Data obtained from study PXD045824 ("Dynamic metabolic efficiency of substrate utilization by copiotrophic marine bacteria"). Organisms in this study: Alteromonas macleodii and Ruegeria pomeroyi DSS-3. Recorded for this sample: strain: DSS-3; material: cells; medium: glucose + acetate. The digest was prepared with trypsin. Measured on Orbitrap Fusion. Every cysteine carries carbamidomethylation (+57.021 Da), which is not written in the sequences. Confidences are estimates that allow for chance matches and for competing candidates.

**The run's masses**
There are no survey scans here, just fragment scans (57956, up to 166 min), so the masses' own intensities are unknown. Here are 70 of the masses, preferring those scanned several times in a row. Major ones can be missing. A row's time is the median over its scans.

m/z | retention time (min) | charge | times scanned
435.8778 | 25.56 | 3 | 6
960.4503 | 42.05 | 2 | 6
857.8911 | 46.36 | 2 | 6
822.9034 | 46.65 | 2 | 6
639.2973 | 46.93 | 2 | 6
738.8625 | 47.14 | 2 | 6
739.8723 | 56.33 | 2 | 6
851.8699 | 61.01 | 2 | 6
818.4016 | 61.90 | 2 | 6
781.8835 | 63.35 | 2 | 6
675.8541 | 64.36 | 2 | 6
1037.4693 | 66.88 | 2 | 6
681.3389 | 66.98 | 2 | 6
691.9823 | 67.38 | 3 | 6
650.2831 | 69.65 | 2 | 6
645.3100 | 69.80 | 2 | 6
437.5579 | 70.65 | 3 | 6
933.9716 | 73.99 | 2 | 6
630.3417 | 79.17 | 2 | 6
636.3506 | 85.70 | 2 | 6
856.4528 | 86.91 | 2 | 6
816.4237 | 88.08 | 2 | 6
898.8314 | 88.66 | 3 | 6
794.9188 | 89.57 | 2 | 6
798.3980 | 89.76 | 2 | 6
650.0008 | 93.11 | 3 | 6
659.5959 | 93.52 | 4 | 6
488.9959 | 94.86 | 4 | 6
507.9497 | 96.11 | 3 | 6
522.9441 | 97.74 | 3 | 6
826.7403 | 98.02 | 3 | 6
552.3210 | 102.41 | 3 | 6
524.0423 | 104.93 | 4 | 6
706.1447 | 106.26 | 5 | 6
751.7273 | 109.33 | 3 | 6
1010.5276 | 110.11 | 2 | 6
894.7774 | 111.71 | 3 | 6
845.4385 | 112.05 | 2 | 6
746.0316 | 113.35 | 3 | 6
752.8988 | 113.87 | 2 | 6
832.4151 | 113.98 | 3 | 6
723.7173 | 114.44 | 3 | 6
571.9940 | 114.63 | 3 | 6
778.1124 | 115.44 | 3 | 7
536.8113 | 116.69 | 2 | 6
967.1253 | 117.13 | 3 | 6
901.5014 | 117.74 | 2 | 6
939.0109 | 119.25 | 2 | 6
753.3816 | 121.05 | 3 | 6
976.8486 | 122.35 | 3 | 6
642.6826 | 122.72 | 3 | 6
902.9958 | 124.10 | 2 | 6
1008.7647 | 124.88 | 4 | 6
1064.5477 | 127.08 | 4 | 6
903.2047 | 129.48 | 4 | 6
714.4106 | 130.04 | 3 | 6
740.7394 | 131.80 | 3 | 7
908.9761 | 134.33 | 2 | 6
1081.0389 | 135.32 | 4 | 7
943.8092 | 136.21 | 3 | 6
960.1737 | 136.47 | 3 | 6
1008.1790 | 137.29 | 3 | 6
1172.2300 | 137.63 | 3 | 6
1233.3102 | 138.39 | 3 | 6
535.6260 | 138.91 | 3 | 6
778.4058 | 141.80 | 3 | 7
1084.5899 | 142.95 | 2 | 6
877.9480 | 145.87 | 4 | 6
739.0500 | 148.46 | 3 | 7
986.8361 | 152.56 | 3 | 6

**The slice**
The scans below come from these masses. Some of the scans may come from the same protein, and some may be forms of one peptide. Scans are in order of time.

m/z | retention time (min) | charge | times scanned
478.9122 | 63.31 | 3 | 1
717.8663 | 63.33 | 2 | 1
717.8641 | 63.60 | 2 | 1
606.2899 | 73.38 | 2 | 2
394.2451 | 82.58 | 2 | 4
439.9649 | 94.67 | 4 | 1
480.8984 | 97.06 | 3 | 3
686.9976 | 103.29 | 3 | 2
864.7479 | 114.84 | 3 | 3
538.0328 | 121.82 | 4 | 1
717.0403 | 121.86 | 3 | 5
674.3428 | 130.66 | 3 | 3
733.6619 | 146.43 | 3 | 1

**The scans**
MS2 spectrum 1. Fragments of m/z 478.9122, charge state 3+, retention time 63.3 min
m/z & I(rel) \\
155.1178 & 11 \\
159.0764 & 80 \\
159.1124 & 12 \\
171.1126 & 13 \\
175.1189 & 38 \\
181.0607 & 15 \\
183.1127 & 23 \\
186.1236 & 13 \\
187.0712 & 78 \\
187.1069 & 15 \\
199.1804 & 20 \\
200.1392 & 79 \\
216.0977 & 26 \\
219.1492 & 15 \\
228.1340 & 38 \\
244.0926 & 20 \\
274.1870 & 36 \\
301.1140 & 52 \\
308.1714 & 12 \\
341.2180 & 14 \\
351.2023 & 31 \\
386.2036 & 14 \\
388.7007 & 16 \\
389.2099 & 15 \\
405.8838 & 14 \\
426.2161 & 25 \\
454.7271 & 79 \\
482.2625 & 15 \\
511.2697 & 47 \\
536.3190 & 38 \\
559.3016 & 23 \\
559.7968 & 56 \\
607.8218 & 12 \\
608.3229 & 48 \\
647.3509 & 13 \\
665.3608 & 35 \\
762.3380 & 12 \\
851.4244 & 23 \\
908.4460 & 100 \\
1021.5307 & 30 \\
Peptide: GENLLGGEEGKGFK (confidence 0.99)
From: Isobutyryl-CoA dehydrogenase (SPO0693, Q5LVK7)
Fragment assignments: 159.0764 is a2, 171.1126 is int(LG), 186.1236 is int(GK), 187.0712 is b2, 200.1392 is int(NL-CO), 216.0977 is int(EN-CO), 228.1340 is int(NL), 244.0926 is int(EN), 301.1140 is b3, 341.2180 is int(NLL), 351.2023 is y3, 388.7007 is y7-H2O++, 426.2161 is y8++, 454.7271 is y9++, 511.2697 is y10++, 536.3190 is y5, 559.3016 is y11-NH3++, 647.3509 is y6-H2O, 665.3608 is y6, 851.4244 is y8, 908.4460 is y9, 1021.5307 is y10

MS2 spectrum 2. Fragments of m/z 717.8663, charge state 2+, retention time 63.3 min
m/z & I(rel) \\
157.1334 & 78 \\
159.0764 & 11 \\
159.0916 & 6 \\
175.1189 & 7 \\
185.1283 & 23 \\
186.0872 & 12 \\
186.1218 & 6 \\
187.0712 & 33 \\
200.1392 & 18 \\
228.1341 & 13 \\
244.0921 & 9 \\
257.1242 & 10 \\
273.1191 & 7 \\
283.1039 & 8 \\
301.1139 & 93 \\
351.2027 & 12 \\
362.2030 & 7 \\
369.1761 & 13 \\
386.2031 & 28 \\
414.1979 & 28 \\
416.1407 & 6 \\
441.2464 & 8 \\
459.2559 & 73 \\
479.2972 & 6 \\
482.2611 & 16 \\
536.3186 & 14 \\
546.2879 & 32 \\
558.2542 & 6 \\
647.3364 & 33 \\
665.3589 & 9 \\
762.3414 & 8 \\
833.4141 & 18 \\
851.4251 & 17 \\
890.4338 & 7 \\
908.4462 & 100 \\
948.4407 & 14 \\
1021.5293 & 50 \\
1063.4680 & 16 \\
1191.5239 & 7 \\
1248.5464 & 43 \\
The same neutral mass as scan 1, at another charge and at about the same time. Recurring here: scan 1's b2, b3, y3, y5, y6, y8, y9 and y10.
Peptide: GENLLGGEEGKGFK (confidence 0.99)
From: Isobutyryl-CoA dehydrogenase (SPO0693, Q5LVK7)
Fragment assignments: 159.0764 is a2, 186.1218 is int(GK), 187.0712 is b2, 200.1392 is int(NL-CO), 228.1341 is int(NL), 244.0921 is int(EN), 273.1191 is a3, 283.1039 is b3-H2O, 301.1139 is b3, 351.2027 is y3, 386.2031 is a4, 414.1979 is b4, 479.2972 is y4, 536.3186 is y5, 665.3589 is y6, 833.4141 is y8-H2O, 851.4251 is y8, 890.4338 is y9-H2O, 908.4462 is y9, 1021.5293 is y10

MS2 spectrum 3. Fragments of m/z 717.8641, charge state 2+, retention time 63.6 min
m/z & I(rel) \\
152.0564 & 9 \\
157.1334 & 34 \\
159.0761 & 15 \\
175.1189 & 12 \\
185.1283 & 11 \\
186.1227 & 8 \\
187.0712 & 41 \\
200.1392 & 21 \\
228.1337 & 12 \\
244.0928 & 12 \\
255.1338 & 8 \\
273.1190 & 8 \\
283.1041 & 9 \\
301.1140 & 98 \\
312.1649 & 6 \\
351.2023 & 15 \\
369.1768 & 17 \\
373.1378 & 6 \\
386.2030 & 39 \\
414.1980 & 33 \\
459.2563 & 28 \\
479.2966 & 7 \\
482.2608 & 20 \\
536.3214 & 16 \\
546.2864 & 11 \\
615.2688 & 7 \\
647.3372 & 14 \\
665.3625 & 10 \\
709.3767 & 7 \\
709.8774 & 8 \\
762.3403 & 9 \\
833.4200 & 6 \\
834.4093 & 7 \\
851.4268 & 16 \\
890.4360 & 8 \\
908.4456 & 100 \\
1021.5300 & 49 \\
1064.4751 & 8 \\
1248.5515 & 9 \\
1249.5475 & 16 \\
The same neutral mass as scan 1, at another charge and at about the same time. Recurring here: scan 1's b2, b3, y3, y5, y6, y8, y9 and y10.
Peptide: GENLLGGEEGKGFK (confidence 0.99)
From: Isobutyryl-CoA dehydrogenase (SPO0693, Q5LVK7)
Fragment assignments: 159.0761 is a2, 186.1227 is int(GK), 187.0712 is b2, 200.1392 is int(NL-CO), 228.1337 is int(NL), 244.0928 is int(EN), 273.1190 is a3, 283.1041 is b3-H2O, 301.1140 is b3, 351.2023 is y3, 373.1378 is int(GGEE), 386.2030 is a4, 414.1980 is b4, 479.2966 is y4, 536.3214 is y5, 665.3625 is y6, 833.4200 is y8-H2O, 851.4268 is y8, 890.4360 is y9-H2O, 908.4456 is y9, 1021.5300 is y10

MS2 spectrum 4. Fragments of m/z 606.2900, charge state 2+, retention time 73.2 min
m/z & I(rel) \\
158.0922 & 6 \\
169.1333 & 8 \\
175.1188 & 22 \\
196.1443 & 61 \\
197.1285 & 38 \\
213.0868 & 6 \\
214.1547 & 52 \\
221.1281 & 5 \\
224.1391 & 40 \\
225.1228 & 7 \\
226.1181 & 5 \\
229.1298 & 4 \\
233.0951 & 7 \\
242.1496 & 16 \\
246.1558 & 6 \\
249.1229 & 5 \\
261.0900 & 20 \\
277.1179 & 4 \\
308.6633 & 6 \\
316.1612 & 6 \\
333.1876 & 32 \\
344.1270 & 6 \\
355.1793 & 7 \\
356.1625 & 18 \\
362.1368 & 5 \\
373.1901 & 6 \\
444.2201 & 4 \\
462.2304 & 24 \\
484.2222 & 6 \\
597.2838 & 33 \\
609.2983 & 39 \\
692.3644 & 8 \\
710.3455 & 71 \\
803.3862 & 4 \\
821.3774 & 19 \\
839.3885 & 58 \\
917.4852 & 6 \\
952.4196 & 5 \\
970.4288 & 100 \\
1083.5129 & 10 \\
Peptide: QLMETFESAR (confidence 0.99)
From: Isobutyryl-CoA dehydrogenase (SPO0693, Q5LVK7)
Fragment assignments: 158.0922 is y1-NH3, 175.1188 is y1, 214.1547 is a2, 221.1281 is int(TF-CO), 224.1391 is b2-H2O, 225.1228 is b2-NH3, 229.1298 is y2-NH3, 233.0951 is int(ME-CO), 242.1496 is b2, 246.1558 is y2, 249.1229 is int(TF), 261.0900 is int(ME), 277.1179 is int(FE), 316.1612 is y3-NH3, 333.1876 is y3, 344.1270 is int(MET-H2O), 355.1793 is b3-H2O, 356.1625 is b3-NH3, 362.1368 is int(MET), 373.1901 is b3, 444.2201 is y4-H2O, 462.2304 is y4, 484.2222 is b4-H2O, 597.2838 is prec-H2O++, 609.2983 is y5, 710.3455 is y6, 821.3774 is y7-H2O, 839.3885 is y7, 952.4196 is y8-H2O, 970.4288 is y8, 1083.5129 is y9

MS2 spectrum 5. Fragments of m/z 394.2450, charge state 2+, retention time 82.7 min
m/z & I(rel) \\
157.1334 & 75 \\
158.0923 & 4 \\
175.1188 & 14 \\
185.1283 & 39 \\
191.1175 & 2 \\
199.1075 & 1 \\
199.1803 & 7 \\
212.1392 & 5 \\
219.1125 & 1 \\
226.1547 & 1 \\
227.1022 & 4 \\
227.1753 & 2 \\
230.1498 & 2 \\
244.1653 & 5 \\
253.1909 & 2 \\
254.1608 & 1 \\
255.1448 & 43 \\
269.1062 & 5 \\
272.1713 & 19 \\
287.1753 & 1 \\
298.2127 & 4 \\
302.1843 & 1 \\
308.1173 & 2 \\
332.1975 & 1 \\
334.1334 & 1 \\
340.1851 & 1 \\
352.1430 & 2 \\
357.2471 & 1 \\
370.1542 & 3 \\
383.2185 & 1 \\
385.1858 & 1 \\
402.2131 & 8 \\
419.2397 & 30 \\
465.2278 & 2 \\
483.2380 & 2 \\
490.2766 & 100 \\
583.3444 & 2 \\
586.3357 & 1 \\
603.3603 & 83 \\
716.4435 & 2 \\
Peptide: ALIAFPR (confidence 0.99)
From: Isobutyryl-CoA dehydrogenase (SPO0693, Q5LVK7)
Fragment assignments: 157.1334 is a2, 158.0923 is y1-NH3, 175.1188 is y1, 185.1283 is b2, 191.1175 is int(AF-CO), 199.1803 is int(LI-CO), 219.1125 is int(AF), 227.1753 is int(LI), 254.1608 is y2-H2O, 255.1448 is y2-NH3, 272.1713 is y2, 298.2127 is b3, 302.1843 is y5++, 332.1975 is int(IAF), 402.2131 is y3-NH3, 419.2397 is y3, 490.2766 is y4, 586.3357 is y5-NH3, 603.3603 is y5, 716.4435 is y6

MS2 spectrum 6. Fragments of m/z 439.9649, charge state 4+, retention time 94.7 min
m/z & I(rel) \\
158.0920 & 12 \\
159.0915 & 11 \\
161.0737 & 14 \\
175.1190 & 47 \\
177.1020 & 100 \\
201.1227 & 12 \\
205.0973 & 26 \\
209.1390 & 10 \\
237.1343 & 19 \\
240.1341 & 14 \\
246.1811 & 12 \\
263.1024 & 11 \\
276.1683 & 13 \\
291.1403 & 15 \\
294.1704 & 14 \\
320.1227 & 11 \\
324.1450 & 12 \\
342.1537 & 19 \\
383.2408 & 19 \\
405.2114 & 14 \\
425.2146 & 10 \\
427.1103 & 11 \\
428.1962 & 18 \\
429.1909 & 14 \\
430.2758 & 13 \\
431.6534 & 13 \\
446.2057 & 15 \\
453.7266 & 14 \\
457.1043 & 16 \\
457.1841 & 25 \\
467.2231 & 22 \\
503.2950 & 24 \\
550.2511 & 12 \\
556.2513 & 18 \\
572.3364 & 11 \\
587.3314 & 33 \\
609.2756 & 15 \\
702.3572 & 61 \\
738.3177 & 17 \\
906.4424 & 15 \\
Peptide: GMKEYELGFDGFHVK (confidence 0.99)
From: Isobutyryl-CoA dehydrogenase (SPO0693, Q5LVK7)
Fragment assignments: 161.0737 is a2, 246.1811 is y2, 294.1704 is y5++, 320.1227 is int(GFD), 342.1537 is int(GFH), 383.2408 is y3, 425.2146 is y7++, 428.1962 is b4-H2O, 446.2057 is b4, 453.7266 is y8++, 457.1841 is int(DGFH), 550.2511 is int(KEYE), 587.3314 is y5, 609.2756 is b5, 702.3572 is y6, 738.3177 is b6, 906.4424 is y8

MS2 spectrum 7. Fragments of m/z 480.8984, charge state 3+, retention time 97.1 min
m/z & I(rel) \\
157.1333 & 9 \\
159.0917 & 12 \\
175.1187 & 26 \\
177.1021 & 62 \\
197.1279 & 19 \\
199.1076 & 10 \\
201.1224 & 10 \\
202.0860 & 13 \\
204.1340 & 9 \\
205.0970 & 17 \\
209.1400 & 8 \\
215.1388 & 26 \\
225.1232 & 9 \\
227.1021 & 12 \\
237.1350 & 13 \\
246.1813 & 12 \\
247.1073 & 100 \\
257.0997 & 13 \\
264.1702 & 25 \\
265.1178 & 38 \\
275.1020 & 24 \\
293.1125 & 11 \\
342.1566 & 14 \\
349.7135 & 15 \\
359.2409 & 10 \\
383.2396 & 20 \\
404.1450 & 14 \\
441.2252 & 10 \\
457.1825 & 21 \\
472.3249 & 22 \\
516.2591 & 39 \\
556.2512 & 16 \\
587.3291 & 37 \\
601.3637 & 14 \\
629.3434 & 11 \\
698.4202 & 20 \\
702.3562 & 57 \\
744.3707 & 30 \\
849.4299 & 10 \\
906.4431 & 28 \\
Compared with scan 6, the neutral mass is about 316.16 Da lighter. Recurring here: that scan's y2, y3, y5, y6 and y8. Moved by the same mass: scan 6's b5 to 293.1125 (b2 here).
Peptide: EYELGFDGFHVK (confidence 0.99)
From: Isobutyryl-CoA dehydrogenase (SPO0693, Q5LVK7)
Fragment assignments: 246.1813 is y2, 265.1178 is a2, 275.1020 is b2-H2O, 293.1125 is b2, 342.1566 is int(GFH), 383.2396 is y3, 404.1450 is b3-H2O, 441.2252 is int(GFHV), 457.1825 is int(DGFH), 587.3291 is y5, 702.3562 is y6, 849.4299 is y7, 906.4431 is y8

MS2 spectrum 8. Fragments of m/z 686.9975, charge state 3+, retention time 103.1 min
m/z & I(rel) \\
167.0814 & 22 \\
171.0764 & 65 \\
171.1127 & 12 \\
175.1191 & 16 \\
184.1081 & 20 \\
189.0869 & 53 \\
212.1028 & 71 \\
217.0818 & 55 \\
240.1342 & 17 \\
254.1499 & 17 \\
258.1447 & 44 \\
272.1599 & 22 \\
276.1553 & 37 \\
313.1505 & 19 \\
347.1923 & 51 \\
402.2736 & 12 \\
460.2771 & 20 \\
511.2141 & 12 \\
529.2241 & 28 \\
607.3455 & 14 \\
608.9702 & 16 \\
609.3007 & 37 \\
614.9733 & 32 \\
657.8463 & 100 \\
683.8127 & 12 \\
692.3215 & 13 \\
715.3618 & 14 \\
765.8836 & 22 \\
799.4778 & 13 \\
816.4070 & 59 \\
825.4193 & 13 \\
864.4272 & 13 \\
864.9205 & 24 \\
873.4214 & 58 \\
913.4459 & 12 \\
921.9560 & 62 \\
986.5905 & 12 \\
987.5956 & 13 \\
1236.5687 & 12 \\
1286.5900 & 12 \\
Peptide: TDPNTTDYRGLSMFLAEK (confidence 0.99)
From: Isobutyryl-CoA dehydrogenase (SPO0693, Q5LVK7)
Fragment assignments: 171.1127 is int(GL), 184.1081 is int(PN-CO), 189.0869 is a2, 212.1028 is int(PN), 217.0818 is b2, 258.1447 is y2-H2O, 276.1553 is y2, 313.1505 is int(PNT), 347.1923 is y3, 460.2771 is y4, 511.2141 is b5-H2O, 529.2241 is b5, 607.3455 is y5, 614.9733 is y16+++, 657.8463 is y11++, 715.3618 is y12++, 765.8836 is y13++, 816.4070 is y14++, 825.4193 is y7, 864.4272 is y15-H2O++, 864.9205 is y15-NH3++, 873.4214 is y15++, 913.4459 is y16-NH3++, 921.9560 is y16++

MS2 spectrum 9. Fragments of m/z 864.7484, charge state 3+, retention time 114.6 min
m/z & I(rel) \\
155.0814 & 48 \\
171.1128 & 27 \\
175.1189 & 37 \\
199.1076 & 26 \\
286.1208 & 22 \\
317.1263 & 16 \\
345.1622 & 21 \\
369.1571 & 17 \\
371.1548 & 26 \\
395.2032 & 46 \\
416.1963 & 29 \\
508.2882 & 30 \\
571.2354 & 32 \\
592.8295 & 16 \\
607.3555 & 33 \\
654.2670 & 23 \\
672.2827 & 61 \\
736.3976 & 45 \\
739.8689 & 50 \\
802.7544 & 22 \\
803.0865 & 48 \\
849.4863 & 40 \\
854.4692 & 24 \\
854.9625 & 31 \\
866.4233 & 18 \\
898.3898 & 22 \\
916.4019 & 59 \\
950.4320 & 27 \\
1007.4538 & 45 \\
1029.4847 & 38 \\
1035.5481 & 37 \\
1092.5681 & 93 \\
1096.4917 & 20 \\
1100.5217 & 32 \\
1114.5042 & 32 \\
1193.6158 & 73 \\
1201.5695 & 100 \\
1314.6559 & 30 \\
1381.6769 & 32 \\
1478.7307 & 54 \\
Peptide: TPGTDAEPFPTPGMTGGEIEVLGYR (confidence 0.99)
From: Isobutyryl-CoA dehydrogenase (SPO0693, Q5LVK7)
Fragment assignments: 155.0814 is int(PG), 171.1128 is a2, 175.1189 is y1, 199.1076 is b2, 286.1208 is int(PGM), 371.1548 is int(PGTD), 395.2032 is y3, 508.2882 is y4, 571.2354 is int(PGTDAE), 607.3555 is y5, 654.2670 is b7-H2O, 672.2827 is b7, 736.3976 is y6, 739.8689 is y14++, 849.4863 is y7, 898.3898 is b9-H2O, 916.4019 is b9, 1035.5481 is y9, 1092.5681 is y10, 1096.4917 is b11-H2O, 1114.5042 is b11, 1193.6158 is y11, 1381.6769 is y13, 1478.7307 is y14

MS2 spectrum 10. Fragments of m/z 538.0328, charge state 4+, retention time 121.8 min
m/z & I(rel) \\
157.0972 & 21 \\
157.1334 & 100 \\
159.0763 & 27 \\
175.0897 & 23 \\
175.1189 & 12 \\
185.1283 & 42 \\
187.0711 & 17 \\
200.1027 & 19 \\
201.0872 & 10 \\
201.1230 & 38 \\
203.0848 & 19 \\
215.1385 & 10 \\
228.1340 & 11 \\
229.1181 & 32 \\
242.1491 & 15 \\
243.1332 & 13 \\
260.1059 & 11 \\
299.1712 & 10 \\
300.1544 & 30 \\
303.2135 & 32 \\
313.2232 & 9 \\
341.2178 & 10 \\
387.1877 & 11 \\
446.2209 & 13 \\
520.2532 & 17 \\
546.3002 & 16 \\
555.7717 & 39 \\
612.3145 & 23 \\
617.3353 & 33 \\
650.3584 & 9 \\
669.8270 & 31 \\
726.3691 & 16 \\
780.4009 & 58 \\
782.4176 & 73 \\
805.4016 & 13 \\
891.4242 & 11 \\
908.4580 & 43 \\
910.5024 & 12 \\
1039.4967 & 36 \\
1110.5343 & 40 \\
Peptide: AIGVAQSALDIAMQYAQDRK (confidence 0.99)
From: Isobutyryl-CoA dehydrogenase (SPO0693, Q5LVK7)
Fragment assignments: 157.0972 is int(GV), 157.1334 is a2, 159.0763 is int(SA), 175.0897 is int(AM-CO), 185.1283 is b2, 200.1027 is int(AQ), 201.1230 is int(LD-CO), 203.0848 is int(AM), 228.1340 is int(GVA), 229.1181 is int(LD), 242.1491 is b3, 260.1059 is int(MQ), 299.1712 is int(VAQ), 300.1544 is int(ALD), 303.2135 is y2, 313.2232 is a4, 341.2178 is b4, 387.1877 is int(SALD), 446.2209 is y7-NH3++, 520.2532 is y8++, 546.3002 is y4, 555.7717 is y9++, 612.3145 is y10++, 617.3353 is y5, 669.8270 is y11++, 726.3691 is y12++, 780.4009 is y6, 805.4016 is y14++, 891.4242 is y7-NH3, 908.4580 is y7, 1039.4967 is y8, 1110.5343 is y9

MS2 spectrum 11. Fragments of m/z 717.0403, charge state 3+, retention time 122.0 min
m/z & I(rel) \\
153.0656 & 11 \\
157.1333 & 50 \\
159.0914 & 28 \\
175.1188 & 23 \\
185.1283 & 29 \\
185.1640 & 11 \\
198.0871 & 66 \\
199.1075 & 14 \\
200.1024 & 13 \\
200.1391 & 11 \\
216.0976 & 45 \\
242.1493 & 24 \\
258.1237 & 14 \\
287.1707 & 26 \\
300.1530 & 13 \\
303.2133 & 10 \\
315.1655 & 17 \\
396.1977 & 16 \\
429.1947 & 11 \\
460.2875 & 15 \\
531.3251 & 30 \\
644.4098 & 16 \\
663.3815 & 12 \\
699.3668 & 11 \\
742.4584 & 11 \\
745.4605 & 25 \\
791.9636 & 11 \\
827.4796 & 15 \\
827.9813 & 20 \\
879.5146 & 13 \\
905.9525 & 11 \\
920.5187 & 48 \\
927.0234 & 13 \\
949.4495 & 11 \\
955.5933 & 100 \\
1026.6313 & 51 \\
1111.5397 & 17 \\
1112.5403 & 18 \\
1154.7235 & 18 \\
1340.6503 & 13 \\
Same neutral mass as scan 10, in a different charge state and at about the same time. The peaks in common include scan 10's b2, b3 and y2.
Peptide: AIGVAQSALDIAMQYAQDRK (confidence 0.60)
From: Isobutyryl-CoA dehydrogenase (SPO0693, Q5LVK7), if the peptide is right
Fragment assignments: 157.1333 is a2, 185.1283 is b2, 242.1493 is b3, 303.2133 is y2

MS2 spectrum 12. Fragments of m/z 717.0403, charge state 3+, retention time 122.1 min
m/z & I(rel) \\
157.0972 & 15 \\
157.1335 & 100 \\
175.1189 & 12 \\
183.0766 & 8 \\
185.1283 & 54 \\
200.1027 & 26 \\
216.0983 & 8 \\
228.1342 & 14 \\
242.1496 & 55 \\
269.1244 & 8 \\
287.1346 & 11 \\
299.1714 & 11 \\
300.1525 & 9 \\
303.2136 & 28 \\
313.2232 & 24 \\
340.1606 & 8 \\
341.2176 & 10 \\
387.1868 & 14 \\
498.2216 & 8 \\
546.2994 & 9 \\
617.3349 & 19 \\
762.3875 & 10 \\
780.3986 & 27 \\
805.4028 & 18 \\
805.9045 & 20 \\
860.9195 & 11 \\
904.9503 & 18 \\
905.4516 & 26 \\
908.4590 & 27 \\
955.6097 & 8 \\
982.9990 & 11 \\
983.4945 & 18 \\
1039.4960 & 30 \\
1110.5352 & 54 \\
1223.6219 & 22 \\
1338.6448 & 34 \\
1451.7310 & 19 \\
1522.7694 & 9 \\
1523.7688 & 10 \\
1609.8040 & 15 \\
Same neutral mass as scan 10, at another charge and at about the same time. Recurring here: scan 10's y2, y4, y5, y6, y7, y8, y9 and y14++.
Peptide: AIGVAQSALDIAMQYAQDRK (confidence 0.99)
From: Isobutyryl-CoA dehydrogenase (SPO0693, Q5LVK7)
Fragment assignments: 157.0972 is int(GV), 157.1335 is a2, 185.1283 is b2, 200.1027 is int(AQ), 216.0983 is int(QS), 228.1342 is int(GVA), 242.1496 is b3, 269.1244 is int(AQS-H2O), 287.1346 is int(AQS), 299.1714 is int(VAQ), 300.1525 is int(ALD), 303.2136 is y2, 313.2232 is a4, 341.2176 is b4, 387.1868 is int(SALD), 546.2994 is y4, 617.3349 is y5, 762.3875 is y6-H2O, 780.3986 is y6, 805.4028 is y14++, 805.9045 is y14++ M+1, 860.9195 is y15-NH3++, 904.9503 is y16++, 905.4516 is y16++ M+1, 908.4590 is y7, 982.9990 is y18++, 983.4945 is y18++ M+1, 1039.4960 is y8, 1110.5352 is y9, 1223.6219 is y10, 1338.6448 is y11, 1451.7310 is y12, 1522.7694 is y13, 1523.7688 is y13 M+1, 1609.8040 is y14

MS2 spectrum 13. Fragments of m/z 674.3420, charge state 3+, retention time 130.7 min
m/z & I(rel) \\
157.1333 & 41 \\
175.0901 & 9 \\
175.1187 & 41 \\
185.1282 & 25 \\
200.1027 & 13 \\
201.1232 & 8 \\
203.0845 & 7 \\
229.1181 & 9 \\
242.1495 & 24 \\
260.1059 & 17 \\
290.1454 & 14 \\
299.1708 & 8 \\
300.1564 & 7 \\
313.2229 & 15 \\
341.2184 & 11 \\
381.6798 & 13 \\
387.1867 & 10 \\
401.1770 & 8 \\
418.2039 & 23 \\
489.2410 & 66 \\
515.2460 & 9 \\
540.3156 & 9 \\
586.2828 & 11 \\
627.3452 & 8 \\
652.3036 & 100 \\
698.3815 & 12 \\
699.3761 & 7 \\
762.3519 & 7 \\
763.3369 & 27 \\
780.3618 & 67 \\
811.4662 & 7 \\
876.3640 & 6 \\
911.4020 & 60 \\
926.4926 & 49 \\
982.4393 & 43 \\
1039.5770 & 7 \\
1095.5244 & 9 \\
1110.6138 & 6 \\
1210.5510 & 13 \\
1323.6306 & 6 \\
Against scan 12, this peptide measures about 128.09 Da lighter. Recurring here: scan 12's b2, b3 and b4. Shifted by that mass: scan 12's y2 to 175.1187 (y1 here), y4 to 418.2039 (y3 here), y5 to 489.2410 (y4 here), y6 to 652.3036 (y5 here), y7 to 780.3618 (y6 here).
Peptide: AIGVAQSALDIAMQYAQDR (confidence 0.99)
From: Isobutyryl-CoA dehydrogenase (SPO0693, Q5LVK7)
Fragment assignments: 157.1333 is a2, 175.0901 is int(AM-CO), 175.1187 is y1, 185.1282 is b2, 200.1027 is int(AQ), 201.1232 is int(LD-CO), 203.0845 is int(AM), 229.1181 is int(LD), 242.1495 is b3, 260.1059 is int(MQ), 290.1454 is y2, 299.1708 is int(VAQ), 300.1564 is int(ALD), 313.2229 is a4, 341.2184 is b4, 381.6798 is y6-H2O++, 387.1867 is int(SALD), 401.1770 is y3-NH3, 418.2039 is y3, 489.2410 is y4, 540.3156 is b6, 627.3452 is b7, 652.3036 is y5, 698.3815 is b8, 762.3519 is y6-H2O, 763.3369 is y6-NH3, 780.3618 is y6, 811.4662 is b9, 911.4020 is y7, 926.4926 is b10, 982.4393 is y8, 1039.5770 is b11, 1095.5244 is y9, 1110.6138 is b12, 1210.5510 is y10, 1323.6306 is y11

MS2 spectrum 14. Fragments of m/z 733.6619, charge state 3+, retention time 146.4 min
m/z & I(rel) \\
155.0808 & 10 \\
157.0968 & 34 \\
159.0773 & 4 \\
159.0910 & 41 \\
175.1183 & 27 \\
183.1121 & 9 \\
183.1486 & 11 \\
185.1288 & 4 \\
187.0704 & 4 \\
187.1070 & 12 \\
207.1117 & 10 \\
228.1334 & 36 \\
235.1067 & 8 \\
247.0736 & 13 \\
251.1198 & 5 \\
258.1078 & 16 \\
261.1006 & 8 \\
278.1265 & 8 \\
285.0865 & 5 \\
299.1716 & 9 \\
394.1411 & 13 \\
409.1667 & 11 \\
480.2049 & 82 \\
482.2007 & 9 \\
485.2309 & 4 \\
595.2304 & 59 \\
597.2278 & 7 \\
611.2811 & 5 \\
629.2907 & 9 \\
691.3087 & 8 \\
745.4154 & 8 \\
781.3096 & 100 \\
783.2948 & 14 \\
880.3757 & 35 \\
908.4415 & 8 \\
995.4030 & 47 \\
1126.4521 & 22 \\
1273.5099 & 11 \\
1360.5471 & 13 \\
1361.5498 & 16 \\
Peptide: no peptide assigned

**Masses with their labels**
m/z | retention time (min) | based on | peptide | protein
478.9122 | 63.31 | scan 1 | GENLLGGEEGKGFK | Isobutyryl-CoA dehydrogenase (Q5LVK7)
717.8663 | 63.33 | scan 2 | GENLLGGEEGKGFK | Isobutyryl-CoA dehydrogenase (Q5LVK7)
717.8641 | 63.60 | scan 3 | GENLLGGEEGKGFK | Isobutyryl-CoA dehydrogenase (Q5LVK7)
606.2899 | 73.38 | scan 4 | QLMETFESAR | Isobutyryl-CoA dehydrogenase (Q5LVK7)
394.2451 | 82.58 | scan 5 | ALIAFPR | Isobutyryl-CoA dehydrogenase (Q5LVK7)
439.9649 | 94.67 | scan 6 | GMKEYELGFDGFHVK | Isobutyryl-CoA dehydrogenase (Q5LVK7)
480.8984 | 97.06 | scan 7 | EYELGFDGFHVK | Isobutyryl-CoA dehydrogenase (Q5LVK7)
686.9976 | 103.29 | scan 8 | TDPNTTDYRGLSMFLAEK | Isobutyryl-CoA dehydrogenase (Q5LVK7)
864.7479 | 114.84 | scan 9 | TPGTDAEPFPTPGMTGGEIEVLGYR | Isobutyryl-CoA dehydrogenase (Q5LVK7)
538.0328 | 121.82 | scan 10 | AIGVAQSALDIAMQYAQDRK | Isobutyryl-CoA dehydrogenase (Q5LVK7)
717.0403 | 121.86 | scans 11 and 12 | AIGVAQSALDIAMQYAQDRK | Isobutyryl-CoA dehydrogenase (Q5LVK7)
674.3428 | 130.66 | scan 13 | AIGVAQSALDIAMQYAQDR | Isobutyryl-CoA dehydrogenase (Q5LVK7)
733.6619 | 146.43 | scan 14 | unknown | -

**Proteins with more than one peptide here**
- Scans 1, 2, 3, 4, 5, 6, 7, 8, 9, 10, 12 and 13: 9 peptides of Isobutyryl-CoA dehydrogenase (SPO0693, Q5LVK7). These scans cover residues 347-428, 435-454 and 459-465 of its 564 residues. Scan 11 may belong here too.